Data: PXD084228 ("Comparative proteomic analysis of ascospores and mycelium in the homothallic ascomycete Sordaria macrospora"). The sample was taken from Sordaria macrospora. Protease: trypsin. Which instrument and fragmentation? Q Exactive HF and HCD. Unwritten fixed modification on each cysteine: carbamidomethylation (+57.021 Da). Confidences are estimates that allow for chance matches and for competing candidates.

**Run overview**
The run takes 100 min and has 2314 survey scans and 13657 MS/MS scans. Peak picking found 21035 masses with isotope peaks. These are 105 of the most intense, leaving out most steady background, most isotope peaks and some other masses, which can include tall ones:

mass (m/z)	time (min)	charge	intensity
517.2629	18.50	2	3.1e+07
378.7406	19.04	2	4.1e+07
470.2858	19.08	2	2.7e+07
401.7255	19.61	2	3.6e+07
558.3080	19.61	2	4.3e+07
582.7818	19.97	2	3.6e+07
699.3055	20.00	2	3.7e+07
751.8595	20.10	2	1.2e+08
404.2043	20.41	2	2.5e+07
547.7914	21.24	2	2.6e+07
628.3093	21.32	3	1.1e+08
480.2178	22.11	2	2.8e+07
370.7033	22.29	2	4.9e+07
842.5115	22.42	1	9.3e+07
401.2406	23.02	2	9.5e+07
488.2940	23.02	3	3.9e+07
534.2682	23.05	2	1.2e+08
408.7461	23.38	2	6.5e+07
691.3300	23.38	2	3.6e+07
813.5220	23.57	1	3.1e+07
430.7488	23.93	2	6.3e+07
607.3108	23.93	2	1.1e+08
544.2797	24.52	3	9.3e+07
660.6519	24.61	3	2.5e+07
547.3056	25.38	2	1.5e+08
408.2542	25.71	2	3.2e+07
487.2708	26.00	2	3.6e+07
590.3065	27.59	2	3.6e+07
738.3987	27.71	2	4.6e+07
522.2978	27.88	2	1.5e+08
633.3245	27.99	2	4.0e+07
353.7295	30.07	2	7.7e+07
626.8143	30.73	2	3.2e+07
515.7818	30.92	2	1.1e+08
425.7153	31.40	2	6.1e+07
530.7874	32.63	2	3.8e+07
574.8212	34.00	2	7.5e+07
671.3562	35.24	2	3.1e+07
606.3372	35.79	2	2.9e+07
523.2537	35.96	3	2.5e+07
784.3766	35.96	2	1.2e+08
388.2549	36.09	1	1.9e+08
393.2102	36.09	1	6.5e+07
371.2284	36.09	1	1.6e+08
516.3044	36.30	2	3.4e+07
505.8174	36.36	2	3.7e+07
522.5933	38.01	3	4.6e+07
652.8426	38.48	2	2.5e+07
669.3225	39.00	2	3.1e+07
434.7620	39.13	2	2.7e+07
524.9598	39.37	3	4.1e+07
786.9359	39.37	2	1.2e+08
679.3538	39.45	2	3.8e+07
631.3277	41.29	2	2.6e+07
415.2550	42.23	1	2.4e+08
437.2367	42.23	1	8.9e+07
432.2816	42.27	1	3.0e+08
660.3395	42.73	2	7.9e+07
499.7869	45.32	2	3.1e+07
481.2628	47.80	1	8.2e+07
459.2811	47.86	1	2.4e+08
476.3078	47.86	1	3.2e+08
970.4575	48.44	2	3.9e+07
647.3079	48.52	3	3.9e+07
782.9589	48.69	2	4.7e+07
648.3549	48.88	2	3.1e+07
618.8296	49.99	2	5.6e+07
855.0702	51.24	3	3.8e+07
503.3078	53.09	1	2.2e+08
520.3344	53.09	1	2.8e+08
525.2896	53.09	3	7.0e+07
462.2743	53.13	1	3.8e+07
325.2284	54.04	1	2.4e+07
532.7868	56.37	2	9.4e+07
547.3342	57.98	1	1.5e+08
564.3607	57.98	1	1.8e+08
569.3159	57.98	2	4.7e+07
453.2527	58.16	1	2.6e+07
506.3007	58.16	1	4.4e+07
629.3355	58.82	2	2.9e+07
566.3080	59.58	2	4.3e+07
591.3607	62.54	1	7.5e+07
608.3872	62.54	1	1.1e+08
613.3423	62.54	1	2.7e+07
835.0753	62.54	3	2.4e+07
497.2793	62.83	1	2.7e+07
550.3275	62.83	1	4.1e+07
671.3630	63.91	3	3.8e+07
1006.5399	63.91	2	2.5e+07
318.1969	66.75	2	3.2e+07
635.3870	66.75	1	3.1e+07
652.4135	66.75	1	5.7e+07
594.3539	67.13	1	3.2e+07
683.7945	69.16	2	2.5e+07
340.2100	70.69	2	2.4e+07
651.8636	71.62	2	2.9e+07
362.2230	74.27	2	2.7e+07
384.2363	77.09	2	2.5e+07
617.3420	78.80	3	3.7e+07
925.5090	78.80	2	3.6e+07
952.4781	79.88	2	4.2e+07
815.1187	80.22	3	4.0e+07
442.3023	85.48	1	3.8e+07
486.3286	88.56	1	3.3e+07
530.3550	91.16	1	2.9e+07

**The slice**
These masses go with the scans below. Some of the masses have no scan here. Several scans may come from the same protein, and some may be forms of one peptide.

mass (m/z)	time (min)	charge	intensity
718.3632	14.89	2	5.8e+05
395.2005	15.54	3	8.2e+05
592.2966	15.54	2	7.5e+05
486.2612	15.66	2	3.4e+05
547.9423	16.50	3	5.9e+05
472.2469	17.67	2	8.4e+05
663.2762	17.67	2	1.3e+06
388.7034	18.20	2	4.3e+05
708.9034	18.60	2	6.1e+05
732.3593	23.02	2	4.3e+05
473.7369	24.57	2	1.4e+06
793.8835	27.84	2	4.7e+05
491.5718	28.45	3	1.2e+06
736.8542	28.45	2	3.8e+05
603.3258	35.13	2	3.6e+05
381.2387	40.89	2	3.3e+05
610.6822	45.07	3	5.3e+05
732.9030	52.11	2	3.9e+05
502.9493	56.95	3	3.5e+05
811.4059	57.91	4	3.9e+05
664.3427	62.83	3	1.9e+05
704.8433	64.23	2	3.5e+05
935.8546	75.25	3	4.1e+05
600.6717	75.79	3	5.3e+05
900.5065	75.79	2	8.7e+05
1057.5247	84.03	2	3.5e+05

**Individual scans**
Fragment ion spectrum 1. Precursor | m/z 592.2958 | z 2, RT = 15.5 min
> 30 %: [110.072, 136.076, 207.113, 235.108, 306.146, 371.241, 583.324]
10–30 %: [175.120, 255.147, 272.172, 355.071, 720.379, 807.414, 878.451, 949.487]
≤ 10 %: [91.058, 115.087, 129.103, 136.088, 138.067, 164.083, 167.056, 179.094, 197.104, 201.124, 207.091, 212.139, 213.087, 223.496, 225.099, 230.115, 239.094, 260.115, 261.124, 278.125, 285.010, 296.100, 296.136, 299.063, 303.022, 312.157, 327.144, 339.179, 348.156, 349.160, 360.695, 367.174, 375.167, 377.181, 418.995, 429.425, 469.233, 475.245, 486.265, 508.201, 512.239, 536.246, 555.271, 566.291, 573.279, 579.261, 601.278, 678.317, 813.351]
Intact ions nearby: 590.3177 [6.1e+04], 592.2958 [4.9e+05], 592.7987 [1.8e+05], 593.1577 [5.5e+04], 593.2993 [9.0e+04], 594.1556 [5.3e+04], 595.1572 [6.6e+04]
Match: AYAASHPDVPR [0.99]
Identified fragments:
imm. H: 110.072
imm. Y: 136.076
y1: 175.120
internal SH-CO: 197.104
a2: 207.113
internal PD: 213.087
internal SH: 225.099
internal AAS: 230.115
b2: 235.108
y2-NH3: 255.147
y2: 272.172
internal ASH-H2O: 278.125
internal ASH: 296.136
b3: 306.146
internal PDV: 312.157
y6++: 360.695
internal AASH: 367.174
y3: 371.241
b4: 377.181
y9++: 475.245
y4: 486.265
y5-NH3: 566.291
a6: 573.279
y5: 583.324
b6: 601.278
y6: 720.379
y7: 807.414
b8: 813.351
y8: 878.451
y9: 949.487

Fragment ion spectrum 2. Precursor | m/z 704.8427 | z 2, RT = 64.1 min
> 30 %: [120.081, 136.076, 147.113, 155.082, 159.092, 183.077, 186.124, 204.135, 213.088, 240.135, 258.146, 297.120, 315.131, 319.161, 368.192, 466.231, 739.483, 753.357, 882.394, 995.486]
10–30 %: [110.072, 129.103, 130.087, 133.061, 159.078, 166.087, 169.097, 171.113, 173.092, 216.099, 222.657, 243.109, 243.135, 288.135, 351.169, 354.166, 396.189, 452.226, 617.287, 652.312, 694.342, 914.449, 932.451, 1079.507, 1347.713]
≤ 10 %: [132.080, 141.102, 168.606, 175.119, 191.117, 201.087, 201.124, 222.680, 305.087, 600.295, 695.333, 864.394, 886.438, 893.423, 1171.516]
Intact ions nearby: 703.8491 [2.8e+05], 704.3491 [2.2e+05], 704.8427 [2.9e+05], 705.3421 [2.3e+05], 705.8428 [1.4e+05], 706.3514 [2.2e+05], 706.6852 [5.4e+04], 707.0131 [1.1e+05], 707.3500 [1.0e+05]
Match: EANVLETWFDGK [0.99]
Identified fragments:
imm. F: 120.081
y1-H2O: 129.103
y1-NH3: 130.087
y1: 147.113
imm. W: 159.092
a2: 173.092
b2-H2O: 183.077
y2-H2O: 186.124
b2: 201.087
y2: 204.135
internal LE: 243.135
internal TW: 288.135
b3-H2O: 297.120
b3: 315.131
y3: 319.161
b4-H2O: 396.189
y4: 466.231
y5: 652.312
y6: 753.357
y7-H2O: 864.394
y7: 882.394
y8: 995.486

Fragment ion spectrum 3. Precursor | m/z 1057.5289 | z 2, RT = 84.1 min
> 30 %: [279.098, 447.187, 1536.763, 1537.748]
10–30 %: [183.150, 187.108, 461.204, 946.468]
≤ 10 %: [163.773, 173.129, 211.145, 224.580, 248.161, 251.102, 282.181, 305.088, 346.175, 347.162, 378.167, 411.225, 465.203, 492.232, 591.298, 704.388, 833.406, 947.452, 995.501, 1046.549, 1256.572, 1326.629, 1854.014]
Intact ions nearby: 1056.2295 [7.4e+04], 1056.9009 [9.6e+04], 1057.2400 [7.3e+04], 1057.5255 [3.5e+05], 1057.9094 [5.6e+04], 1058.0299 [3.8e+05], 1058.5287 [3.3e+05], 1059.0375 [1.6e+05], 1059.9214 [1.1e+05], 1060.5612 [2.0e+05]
Match: YDVSIPLAEMYQLVEDTK [0.99]
Identified fragments:
internal IP-CO: 183.150
internal VS: 187.108
internal IP: 211.145
y2: 248.161
a2: 251.102
b2: 279.098
internal PLA: 282.181
b3: 378.167
internal PLAE: 411.225
b4-H2O: 447.187
b4: 465.203
y4: 492.232
y5: 591.298
y6: 704.388
y8: 995.501
y11: 1326.629
y13: 1536.763

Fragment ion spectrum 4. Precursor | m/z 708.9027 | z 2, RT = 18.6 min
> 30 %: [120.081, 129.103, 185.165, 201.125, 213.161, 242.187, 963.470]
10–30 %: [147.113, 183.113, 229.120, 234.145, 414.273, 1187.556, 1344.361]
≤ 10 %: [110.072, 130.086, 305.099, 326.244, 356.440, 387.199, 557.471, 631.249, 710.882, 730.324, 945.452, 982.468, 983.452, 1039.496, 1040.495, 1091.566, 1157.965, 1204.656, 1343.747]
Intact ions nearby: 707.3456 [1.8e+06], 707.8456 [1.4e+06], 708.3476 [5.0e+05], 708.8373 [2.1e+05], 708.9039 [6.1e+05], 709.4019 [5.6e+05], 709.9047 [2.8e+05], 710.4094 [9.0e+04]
Match: LVLKPSSTEEVSK [0.90]
Identified fragments:
y1-H2O: 129.103
y1-NH3: 130.086
y1: 147.113
a2: 185.165
b2: 213.161
y2: 234.145
b3: 326.244
y9-H2O: 945.452
y9: 963.470
y10: 1091.566
y11: 1204.656

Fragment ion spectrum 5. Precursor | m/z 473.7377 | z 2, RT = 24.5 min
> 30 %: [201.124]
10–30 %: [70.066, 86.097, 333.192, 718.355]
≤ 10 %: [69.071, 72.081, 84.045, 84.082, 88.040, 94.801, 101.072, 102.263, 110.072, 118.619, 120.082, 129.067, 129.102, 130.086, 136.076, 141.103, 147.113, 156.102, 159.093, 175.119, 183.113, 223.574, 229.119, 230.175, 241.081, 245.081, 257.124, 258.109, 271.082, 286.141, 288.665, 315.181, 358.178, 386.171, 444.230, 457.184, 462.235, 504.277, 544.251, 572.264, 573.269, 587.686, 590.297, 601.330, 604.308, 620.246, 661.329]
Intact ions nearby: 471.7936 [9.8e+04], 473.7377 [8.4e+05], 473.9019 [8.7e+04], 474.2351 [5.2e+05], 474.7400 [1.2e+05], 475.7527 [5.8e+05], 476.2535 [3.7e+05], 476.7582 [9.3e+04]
Match: DLGAQEWK [0.99]
Identified fragments:
imm. E-H2O: 84.045
imm. K-NH3: 84.082
imm. L/I: 86.097
a1: 88.040
imm. Q: 101.072
internal GA: 129.067
y1-H2O: 129.102
y1-NH3: 130.086
y1: 147.113
imm. W: 159.093
a2: 201.124
b2: 229.119
internal GAQ: 257.124
internal QE: 258.109
b3: 286.141
y2-H2O: 315.181
y2: 333.192
internal GAQE: 386.171
y3-H2O: 444.230
y3: 462.235
y4-NH3: 573.269
y4: 590.297
y5: 661.329
y6: 718.355

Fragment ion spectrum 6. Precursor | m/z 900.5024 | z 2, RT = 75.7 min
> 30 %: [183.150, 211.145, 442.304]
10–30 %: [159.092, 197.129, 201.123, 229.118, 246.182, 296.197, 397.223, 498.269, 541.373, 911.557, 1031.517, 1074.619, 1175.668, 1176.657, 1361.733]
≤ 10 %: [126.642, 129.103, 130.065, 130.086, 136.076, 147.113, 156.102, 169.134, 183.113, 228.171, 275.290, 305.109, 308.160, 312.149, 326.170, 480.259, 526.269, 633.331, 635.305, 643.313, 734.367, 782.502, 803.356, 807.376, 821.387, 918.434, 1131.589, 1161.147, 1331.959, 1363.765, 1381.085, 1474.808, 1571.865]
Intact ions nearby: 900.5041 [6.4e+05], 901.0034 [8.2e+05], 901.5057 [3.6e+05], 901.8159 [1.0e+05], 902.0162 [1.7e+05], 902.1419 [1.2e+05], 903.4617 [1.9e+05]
Match: EVPLWTYEQLVPVVK [0.99]
Identified fragments:
y1-H2O: 129.103
y1-NH3: 130.086
imm. Y: 136.076
y1: 147.113
imm. W: 159.092
internal VP-CO: 169.134
internal PL-CO: 183.150
internal VP: 197.129
a2: 201.123
internal PL: 211.145
y2-H2O: 228.171
b2: 229.118
y2: 246.182
internal VPV: 296.197
b3-H2O: 308.160
b3: 326.170
internal PLW: 397.223
y4: 442.304
internal PLWT: 498.269
y5: 541.373
y7: 782.502
y8: 911.557
y9: 1074.619
y10: 1175.668
y11: 1361.733
y12: 1474.808
y13: 1571.865

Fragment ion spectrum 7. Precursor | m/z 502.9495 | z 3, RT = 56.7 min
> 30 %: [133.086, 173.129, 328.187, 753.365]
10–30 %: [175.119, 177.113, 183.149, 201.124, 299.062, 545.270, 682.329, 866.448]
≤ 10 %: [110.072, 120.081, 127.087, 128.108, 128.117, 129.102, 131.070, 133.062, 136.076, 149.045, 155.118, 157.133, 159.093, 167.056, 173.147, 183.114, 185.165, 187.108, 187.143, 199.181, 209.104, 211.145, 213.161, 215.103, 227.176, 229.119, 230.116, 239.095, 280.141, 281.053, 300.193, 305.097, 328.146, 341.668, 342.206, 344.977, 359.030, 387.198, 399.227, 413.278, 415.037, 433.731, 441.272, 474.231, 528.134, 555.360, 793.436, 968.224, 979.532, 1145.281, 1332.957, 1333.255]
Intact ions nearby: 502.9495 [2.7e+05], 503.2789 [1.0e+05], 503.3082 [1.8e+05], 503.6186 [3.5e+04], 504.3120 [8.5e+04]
Match: TVLDVLIAHASPDR [0.99]
Identified fragments:
imm. H: 110.072
a2: 173.129
y1: 175.119
b2-H2O: 183.114
internal VL-CO: 185.165
internal DV-CO: 187.108
internal LI-CO: 199.181
b2: 201.124
internal AH: 209.104
internal VL: 213.161
internal DV: 215.103
internal LI: 227.176
internal LD: 229.119
internal AHA: 280.141
internal VLD: 328.187
y6++: 341.668
y3: 387.198
y8++: 433.731
internal LDVL: 441.272
y4: 474.231
y5: 545.270
y6: 682.329
y7: 753.365
y8: 866.448
y9: 979.532

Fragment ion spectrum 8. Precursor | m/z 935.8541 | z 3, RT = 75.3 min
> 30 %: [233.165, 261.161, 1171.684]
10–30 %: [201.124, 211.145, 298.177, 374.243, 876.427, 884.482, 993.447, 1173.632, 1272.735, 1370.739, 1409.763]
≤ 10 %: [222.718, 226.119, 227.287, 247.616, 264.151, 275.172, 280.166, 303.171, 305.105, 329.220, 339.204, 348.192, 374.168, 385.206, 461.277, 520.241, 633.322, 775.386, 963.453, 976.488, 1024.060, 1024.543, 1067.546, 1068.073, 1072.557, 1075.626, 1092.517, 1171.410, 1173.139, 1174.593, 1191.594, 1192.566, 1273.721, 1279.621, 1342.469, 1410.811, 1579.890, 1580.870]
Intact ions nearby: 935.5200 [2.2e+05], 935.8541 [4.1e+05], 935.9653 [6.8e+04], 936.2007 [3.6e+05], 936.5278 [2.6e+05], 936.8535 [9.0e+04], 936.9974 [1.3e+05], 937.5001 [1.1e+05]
Match: IFLSPLSPGQN(deam)AGLHTPPSFASALLIR [0.75]; else IFLSPLSPGQ(deam)NAGLHTPPSFASALLIR [0.10]
Identified fragments for the first candidate:
internal LS: 201.124
internal PL: 211.145
a2: 233.165
b2: 261.161
internal LSP-H2O: 280.166
internal LSP: 298.177
internal FLS: 348.192
b3: 374.243
internal SPLS: 385.206
b4: 461.277
y20++: 1024.543
b21++: 1067.546
y21++: 1068.073
y11: 1171.684
y23++: 1173.139
y12: 1272.735
y13: 1409.763
y15: 1579.890

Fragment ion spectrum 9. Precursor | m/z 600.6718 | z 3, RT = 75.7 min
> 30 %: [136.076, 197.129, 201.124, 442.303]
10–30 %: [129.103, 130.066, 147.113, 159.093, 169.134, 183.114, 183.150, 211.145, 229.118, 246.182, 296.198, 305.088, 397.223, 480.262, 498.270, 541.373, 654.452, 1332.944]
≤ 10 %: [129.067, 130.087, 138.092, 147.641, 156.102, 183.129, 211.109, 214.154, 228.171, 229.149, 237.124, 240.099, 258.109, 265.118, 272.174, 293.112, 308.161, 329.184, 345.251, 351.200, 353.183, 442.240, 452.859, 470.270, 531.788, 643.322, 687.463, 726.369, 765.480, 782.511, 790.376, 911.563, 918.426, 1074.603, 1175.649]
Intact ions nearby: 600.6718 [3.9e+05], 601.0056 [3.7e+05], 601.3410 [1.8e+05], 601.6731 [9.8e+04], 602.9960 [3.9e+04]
The same neutral mass as scan 6, in a different charge state and at about the same time. Shared peaks include that scan's y1, y2, y4, y5, y7, y8, y9 and y10.
Match: EVPLWTYEQLVPVVK [0.99]
Identified fragments:
y1-H2O: 129.103
y1-NH3: 130.087
imm. Y: 136.076
y1: 147.113
imm. W: 159.093
internal VP-CO: 169.134
internal PL-CO: 183.150
internal VP: 197.129
a2: 201.124
b2-H2O: 211.109
internal PL: 211.145
y2-H2O: 228.171
b2: 229.118
internal TY-CO: 237.124
internal EQ-H2O: 240.099
y2: 246.182
internal EQ: 258.109
internal TY: 265.118
internal YE: 293.112
internal VPV: 296.198
b3-H2O: 308.161
y3: 345.251
internal PLW: 397.223
y4: 442.303
internal PLWT: 498.270
y5: 541.373
y6: 654.452
b6: 726.369
y7-NH3: 765.480
y7: 782.511
internal PLWTYE: 790.376
y8: 911.563
y9: 1074.603
y10: 1175.649

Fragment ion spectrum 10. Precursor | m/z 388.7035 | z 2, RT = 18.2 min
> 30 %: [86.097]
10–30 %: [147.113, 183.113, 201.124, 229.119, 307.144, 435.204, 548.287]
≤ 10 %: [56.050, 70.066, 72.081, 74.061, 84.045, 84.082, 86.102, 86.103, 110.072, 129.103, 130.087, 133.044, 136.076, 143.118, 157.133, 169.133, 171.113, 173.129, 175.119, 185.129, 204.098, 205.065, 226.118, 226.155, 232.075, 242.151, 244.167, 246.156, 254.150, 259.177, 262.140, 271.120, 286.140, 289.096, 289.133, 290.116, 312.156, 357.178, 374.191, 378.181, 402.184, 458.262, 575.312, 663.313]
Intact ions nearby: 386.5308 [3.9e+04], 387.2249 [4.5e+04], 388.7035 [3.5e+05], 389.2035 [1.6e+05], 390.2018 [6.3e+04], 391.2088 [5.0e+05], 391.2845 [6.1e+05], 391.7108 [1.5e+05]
Match: LDLGACK [0.99]
Identified fragments:
imm. K-NH3: 84.082
imm. L/I: 86.097
y1-H2O: 129.103
y1-NH3: 130.087
imm. C(cam): 133.044
internal LG-CO: 143.118
y1: 147.113
internal LG: 171.113
a2: 201.124
b2: 229.119
internal AC: 232.075
internal LGA: 242.151
internal DLG: 286.140
internal GAC: 289.096
y2-H2O: 289.133
y2-NH3: 290.116
y2: 307.144
internal DLGA: 357.178
y3: 378.181
internal LGAC: 402.184
y4: 435.204
y5: 548.287
y6: 663.313

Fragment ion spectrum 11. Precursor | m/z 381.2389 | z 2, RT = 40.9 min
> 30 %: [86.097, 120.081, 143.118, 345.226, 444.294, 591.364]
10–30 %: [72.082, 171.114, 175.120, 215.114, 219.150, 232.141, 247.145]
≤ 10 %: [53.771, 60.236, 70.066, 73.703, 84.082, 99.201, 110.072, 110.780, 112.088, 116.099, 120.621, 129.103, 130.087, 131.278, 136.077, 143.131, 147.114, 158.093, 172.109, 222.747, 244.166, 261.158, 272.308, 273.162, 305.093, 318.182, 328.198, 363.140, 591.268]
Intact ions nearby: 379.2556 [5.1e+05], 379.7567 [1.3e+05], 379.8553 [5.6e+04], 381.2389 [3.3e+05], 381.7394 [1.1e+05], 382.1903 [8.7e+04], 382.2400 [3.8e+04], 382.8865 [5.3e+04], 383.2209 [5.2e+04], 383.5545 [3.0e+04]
Match: LGFAVVR [0.45]; else LGFVAVR [0.10]
Identified fragments for the first candidate:
imm. V: 72.082
imm. L/I: 86.097
imm. R-NH3: 112.088
imm. F: 120.081
a2: 143.118
y1-NH3: 158.093
b2: 171.114
y1: 175.120
b3: 318.182
y4: 444.294
y5: 591.364

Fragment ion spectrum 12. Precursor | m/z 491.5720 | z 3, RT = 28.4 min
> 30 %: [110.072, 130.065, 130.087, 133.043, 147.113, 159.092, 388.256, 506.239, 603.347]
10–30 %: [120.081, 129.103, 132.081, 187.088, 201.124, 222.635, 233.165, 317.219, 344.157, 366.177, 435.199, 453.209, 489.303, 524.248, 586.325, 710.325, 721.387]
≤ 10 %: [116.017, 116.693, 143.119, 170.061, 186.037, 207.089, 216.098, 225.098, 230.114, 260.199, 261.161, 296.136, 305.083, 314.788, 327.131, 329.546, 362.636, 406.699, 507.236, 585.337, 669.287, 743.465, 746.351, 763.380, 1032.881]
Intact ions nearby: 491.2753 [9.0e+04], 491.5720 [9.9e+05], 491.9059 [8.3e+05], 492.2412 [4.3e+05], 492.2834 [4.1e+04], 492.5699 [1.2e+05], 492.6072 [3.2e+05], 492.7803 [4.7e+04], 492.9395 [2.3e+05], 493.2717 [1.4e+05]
Match: DLHSAWCNTAGIK [0.99]
Identified fragments:
imm. H: 110.072
y1-H2O: 129.103
y1-NH3: 130.087
imm. C(cam): 133.043
y1: 147.113
imm. W: 159.092
a2: 201.124
internal HS-H2O: 207.089
internal NT: 216.098
internal HS: 225.098
internal TAG: 230.114
y2: 260.199
internal HSA: 296.136
y3: 317.219
internal NTAG: 344.157
b3: 366.177
y4: 388.256
b4-H2O: 435.199
b4: 453.209
y5: 489.303
b5-H2O: 506.239
b5: 524.248
y6-H2O: 585.337
y6-NH3: 586.325
y6: 603.347
b6: 710.325
y7-NH3: 746.351
y7: 763.380

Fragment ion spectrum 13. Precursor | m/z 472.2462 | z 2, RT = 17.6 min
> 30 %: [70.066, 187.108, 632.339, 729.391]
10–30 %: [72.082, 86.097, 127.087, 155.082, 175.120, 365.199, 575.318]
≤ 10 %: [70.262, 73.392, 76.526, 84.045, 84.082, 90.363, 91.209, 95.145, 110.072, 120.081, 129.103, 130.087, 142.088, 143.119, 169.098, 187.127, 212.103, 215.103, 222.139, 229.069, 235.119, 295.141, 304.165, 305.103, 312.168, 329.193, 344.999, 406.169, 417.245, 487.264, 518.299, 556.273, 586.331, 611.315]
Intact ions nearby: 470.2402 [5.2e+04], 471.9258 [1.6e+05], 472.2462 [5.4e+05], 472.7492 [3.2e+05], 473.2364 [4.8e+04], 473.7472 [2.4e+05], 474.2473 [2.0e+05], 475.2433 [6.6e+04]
Match: DVPGGTIER [0.99]
Identified fragments:
imm. P: 70.066
imm. V: 72.082
imm. E-H2O: 84.045
imm. L/I: 86.097
internal PG-CO: 127.087
internal PG: 155.082
y1: 175.120
a2: 187.108
internal PGG: 212.103
b2: 215.103
y2: 304.165
y7++: 365.199
y3: 417.245
y4: 518.299
y5: 575.318
y6: 632.339
y7: 729.391

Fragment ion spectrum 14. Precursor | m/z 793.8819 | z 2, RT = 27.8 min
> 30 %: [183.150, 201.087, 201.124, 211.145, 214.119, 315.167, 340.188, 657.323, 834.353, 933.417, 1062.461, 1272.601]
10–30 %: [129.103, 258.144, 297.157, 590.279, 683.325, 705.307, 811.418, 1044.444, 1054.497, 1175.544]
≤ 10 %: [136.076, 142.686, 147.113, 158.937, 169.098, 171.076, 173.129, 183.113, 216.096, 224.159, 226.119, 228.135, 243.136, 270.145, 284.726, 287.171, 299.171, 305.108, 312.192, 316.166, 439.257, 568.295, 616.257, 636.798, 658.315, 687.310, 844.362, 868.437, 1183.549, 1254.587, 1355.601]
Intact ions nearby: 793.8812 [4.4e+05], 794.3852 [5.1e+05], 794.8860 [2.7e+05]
Match: GGVTPLEVEDKGGEEA [0.99]
Identified fragments:
internal VT-CO: 173.129
internal VT-H2O: 183.113
internal PL-CO: 183.150
y2-H2O: 201.087
internal VT: 201.124
internal PL: 211.145
b3: 214.119
internal LE: 243.136
internal GVT: 258.144
a4: 287.171
b4-H2O: 297.157
internal TPL: 312.192
b4: 315.167
internal PLE: 340.188
internal PLEV: 439.257
internal PLEVE: 568.295
y6: 590.279
y12++: 636.798
internal PLEVED: 683.325
y7: 705.307
y8: 834.353
y9: 933.417
y10-H2O: 1044.444
y10: 1062.461
y11: 1175.544
y12-H2O: 1254.587
y12: 1272.601

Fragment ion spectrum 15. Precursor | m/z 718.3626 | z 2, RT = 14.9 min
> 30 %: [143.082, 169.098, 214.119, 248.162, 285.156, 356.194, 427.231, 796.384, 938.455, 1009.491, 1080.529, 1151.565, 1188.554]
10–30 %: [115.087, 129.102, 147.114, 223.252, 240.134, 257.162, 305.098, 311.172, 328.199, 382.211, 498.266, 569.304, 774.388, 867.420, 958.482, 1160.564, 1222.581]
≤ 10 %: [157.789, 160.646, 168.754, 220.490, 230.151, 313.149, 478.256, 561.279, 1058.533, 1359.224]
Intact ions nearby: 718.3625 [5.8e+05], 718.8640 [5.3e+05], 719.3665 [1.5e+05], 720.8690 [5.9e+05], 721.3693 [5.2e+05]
Match: no confident match

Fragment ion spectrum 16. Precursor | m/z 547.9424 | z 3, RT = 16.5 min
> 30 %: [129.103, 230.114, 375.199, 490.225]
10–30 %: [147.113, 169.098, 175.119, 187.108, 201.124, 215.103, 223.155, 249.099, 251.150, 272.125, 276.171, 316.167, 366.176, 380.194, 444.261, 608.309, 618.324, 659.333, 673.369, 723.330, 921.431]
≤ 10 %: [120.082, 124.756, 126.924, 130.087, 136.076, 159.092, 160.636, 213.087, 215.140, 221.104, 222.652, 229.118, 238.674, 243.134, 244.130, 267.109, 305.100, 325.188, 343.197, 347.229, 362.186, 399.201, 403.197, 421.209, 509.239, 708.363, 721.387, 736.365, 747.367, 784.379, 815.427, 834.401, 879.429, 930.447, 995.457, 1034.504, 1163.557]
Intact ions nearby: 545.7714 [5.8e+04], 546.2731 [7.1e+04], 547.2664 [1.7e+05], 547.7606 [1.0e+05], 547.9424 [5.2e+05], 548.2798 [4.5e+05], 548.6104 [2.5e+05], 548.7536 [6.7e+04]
Match: VEHLELSSEKDAER [0.99]
Identified fragments:
y1: 175.119
a2: 201.124
b2: 229.118
internal EHL-H2O: 362.186
b3: 366.176
y3: 375.199
internal EHL: 380.194
y4: 490.225
y9-NH3++: 509.239
b5: 608.309
y5: 618.324
b6: 721.387
y6: 747.367
y7: 834.401
y8: 921.431
y9: 1034.504
y10: 1163.557

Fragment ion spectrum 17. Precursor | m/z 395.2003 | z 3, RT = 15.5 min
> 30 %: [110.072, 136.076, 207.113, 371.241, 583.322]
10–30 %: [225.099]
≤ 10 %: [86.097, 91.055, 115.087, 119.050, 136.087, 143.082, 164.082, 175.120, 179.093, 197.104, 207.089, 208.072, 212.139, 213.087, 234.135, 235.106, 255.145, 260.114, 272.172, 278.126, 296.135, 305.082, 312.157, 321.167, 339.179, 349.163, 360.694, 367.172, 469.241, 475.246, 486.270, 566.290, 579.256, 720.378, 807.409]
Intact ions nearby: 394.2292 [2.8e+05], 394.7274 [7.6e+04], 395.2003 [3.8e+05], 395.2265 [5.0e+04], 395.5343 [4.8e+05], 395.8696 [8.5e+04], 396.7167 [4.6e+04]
Same neutral mass as scan 1, at another charge and at about the same time. Shared peaks include scan 1's y2, y3, y4, y5, y6, y6++, y7 and y9++.
Match: AYAASHPDVPR [0.99]
Identified fragments:
imm. H: 110.072
internal AA-CO: 115.087
imm. Y: 136.076
internal AA: 143.082
y1: 175.120
internal SH-CO: 197.104
internal SH-H2O: 207.089
a2: 207.113
internal PD: 213.087
internal SH: 225.099
b2: 235.106
y2-NH3: 255.145
y2: 272.172
internal ASH-H2O: 278.126
internal ASH: 296.135
internal PDV: 312.157
y6++: 360.694
internal AASH: 367.172
y3: 371.241
y4-NH3: 469.241
y9++: 475.246
y4: 486.270
y5-NH3: 566.290
y5: 583.322
y6: 720.378
y7: 807.409

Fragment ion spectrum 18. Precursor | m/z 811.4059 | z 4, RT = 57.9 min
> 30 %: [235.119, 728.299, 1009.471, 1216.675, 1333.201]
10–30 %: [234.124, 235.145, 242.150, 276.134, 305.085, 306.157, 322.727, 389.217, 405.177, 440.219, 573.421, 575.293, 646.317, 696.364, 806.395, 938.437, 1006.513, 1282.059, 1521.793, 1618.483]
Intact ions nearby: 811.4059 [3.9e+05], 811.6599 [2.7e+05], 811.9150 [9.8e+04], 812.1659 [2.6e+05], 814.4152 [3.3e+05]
Match: EFADHGAPLALGSDAPTAPHAPLPNVYVGTTR [0.60]
Identified fragments:
internal PH: 235.119
internal ALG: 242.150
internal APH: 306.157
y7-H2O++: 389.217
internal PTAPHA: 575.293
y6: 696.364
b7: 728.299
b9: 938.437
y9: 1006.513
b10: 1009.471
y11: 1216.675
y14: 1521.793

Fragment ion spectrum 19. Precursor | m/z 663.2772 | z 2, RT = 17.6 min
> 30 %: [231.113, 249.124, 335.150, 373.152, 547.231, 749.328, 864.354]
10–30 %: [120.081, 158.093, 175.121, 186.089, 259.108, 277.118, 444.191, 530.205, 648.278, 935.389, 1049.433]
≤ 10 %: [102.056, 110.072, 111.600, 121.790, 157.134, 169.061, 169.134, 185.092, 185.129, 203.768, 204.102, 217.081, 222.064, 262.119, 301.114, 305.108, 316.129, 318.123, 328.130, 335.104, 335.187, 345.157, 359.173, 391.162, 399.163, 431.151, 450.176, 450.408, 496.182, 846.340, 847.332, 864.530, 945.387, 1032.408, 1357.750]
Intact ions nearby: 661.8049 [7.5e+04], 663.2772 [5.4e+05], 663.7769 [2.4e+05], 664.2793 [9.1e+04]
Match: EFNADTTPDCR [0.99]
Identified fragments:
a1: 102.056
imm. F: 120.081
y1-NH3: 158.093
y1: 175.121
internal NA: 186.089
internal DT: 217.081
a2: 249.124
b2-H2O: 259.108
internal FN: 262.119
b2: 277.118
internal NAD: 301.114
y5-NH3++: 316.129
y2-NH3: 318.123
y2: 335.150
b3-H2O: 373.152
b3: 391.162
b4-H2O: 444.191
y3: 450.176
y4-NH3: 530.205
y4: 547.231
y5: 648.278
y6: 749.328
y7-H2O: 846.340
y7-NH3: 847.332
y7: 864.354
y8: 935.389
y9-NH3: 1032.408
y9: 1049.433

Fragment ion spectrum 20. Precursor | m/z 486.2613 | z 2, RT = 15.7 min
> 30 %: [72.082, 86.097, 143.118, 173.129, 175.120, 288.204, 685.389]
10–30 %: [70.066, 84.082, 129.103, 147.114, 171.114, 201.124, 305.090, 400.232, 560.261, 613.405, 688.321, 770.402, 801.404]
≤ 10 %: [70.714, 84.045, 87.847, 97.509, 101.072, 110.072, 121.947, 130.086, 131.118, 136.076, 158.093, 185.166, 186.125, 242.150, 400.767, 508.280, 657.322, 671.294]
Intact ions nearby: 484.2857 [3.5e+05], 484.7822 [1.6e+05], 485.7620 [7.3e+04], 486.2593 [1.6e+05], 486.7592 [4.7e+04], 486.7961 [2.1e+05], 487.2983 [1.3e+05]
Match: AVIQCPQR [0.99]
Identified fragments:
imm. P: 70.066
imm. V: 72.082
imm. Q-NH3: 84.045
imm. L/I: 86.097
imm. Q: 101.072
a2: 143.118
y1-NH3: 158.093
b2: 171.114
y1: 175.120
internal IQ: 242.150
y3: 400.232
y4: 560.261
y5-NH3: 671.294
y5: 688.321
y6: 801.404

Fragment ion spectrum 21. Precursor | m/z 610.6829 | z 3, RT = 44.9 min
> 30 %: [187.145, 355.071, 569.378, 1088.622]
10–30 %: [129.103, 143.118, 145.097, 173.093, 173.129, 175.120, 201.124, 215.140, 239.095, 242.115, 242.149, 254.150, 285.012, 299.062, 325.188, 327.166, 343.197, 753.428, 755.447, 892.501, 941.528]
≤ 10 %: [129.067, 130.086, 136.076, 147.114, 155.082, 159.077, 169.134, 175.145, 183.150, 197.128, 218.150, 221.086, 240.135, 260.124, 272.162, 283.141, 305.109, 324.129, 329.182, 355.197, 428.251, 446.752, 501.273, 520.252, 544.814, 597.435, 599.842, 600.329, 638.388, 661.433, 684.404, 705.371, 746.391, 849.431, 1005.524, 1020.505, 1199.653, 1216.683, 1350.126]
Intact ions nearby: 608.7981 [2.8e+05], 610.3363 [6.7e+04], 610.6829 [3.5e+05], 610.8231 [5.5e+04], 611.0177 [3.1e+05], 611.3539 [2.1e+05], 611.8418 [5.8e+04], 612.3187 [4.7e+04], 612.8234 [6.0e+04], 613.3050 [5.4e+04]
Match: AGITASIQPVHADPAILR [0.99]
Identified fragments:
b2: 129.067
y1: 175.120
internal TAS-H2O: 242.115
b3: 242.149
internal GIT-H2O: 254.150
internal TAS: 260.124
internal GIT: 272.162
internal HAD: 324.129
b4-H2O: 325.188
internal SIQ: 329.182
b4: 343.197
y8++: 446.752
b6: 501.273
internal PVHAD: 520.252
y10++: 544.814
y5: 569.378
y11-H2O++: 599.842
y11-NH3++: 600.329
y6: 684.404
y7: 755.447
y8: 892.501
y10: 1088.622
y11-NH3: 1199.653
y11: 1216.683

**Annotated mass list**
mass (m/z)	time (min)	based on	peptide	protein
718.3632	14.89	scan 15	not assigned	-
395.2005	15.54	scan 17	AYAASHPDVPR	Amidohydrolase 3 domain-containing protein (A0A8S8ZXU6)
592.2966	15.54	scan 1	AYAASHPDVPR	Amidohydrolase 3 domain-containing protein (A0A8S8ZXU6)
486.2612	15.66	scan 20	AVIQCPQR	D-lactate dehydrogenase (cytochrome) (A0A8S8ZRL6)
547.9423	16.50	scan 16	VEHLELSSEKDAER	Amidohydrolase 3 domain-containing protein (A0A8S8ZXU6)
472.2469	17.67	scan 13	DVPGGTIER	Amidohydrolase 3 domain-containing protein (A0A8S8ZXU6)
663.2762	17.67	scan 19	EFNADTTPDCR	Amidohydrolase 3 domain-containing protein (A0A8S8ZXU6)
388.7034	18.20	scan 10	LDLGACK	Amidohydrolase 3 domain-containing protein (A0A8S8ZXU6)
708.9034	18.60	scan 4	LVLKPSSTEEVSK	D-lactate dehydrogenase (cytochrome) (A0A8S8ZRL6)
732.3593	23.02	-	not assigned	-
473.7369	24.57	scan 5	DLGAQEWK	Amidohydrolase 3 domain-containing protein (A0A8S8ZXU6)
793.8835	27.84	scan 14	GGVTPLEVEDKGGEEA	Altered inheritance of mitochondria protein 21 (A0A8S8ZTY2)
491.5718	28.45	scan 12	DLHSAWCNTAGIK	Amidohydrolase 3 domain-containing protein (A0A8S8ZXU6)
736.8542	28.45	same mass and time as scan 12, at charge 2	DLHSAWCNTAGIK	Amidohydrolase 3 domain-containing protein (A0A8S8ZXU6)
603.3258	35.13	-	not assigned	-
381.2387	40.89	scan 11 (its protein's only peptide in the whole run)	LGFAVVR (only a guess)	Uncharacterized protein (A0A8S8ZI04), if the peptide is right (rests on one peptide)
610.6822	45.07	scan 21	AGITASIQPVHADPAILR	Amidohydrolase 3 domain-containing protein (A0A8S8ZXU6)
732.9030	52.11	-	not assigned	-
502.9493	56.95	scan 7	TVLDVLIAHASPDR	Amidohydrolase 3 domain-containing protein (A0A8S8ZXU6)
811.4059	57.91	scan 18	EFADHGAPLALGSDAPTAPHAPLPNVYVGTTR (uncertain)	Amidohydrolase 3 domain-containing protein (A0A8S8ZXU6), if the peptide is right
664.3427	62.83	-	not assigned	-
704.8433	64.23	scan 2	EANVLETWFDGK	Amidohydrolase 3 domain-containing protein (A0A8S8ZXU6)
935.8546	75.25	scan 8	IFLSPLSPGQN(deam)AGLHTPPSFASALLIR (site uncertain)	Amidohydrolase 3 domain-containing protein (A0A8S8ZXU6)
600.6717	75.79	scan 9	EVPLWTYEQLVPVVK	Amidohydrolase 3 domain-containing protein (A0A8S8ZXU6)
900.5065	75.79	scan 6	EVPLWTYEQLVPVVK	Amidohydrolase 3 domain-containing protein (A0A8S8ZXU6)
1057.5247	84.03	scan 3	YDVSIPLAEMYQLVEDTK	D-lactate dehydrogenase (cytochrome) (A0A8S8ZRL6)

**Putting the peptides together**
- Scans 1, 2, 5, 6, 7, 8, 9, 10, 12, 13, 16, 17, 19 and 21: 12 peptides of Amidohydrolase 3 domain-containing protein (SMACR_01410, A0A8S8ZXU6). These scans cover residues 12-38, 95-101, 112-122, 160-189, 297-307, 337-351, 372-385, 389-402, 406-423 and 539-550 of its 557 residues. Scan 18 may belong here too.
- Scans 3, 4 and 20: 3 peptides of D-lactate dehydrogenase (cytochrome) (SMACR_02202, A0A8S8ZRL6). These scans cover residues 125-137, 291-298 and 426-443 of its 543 residues.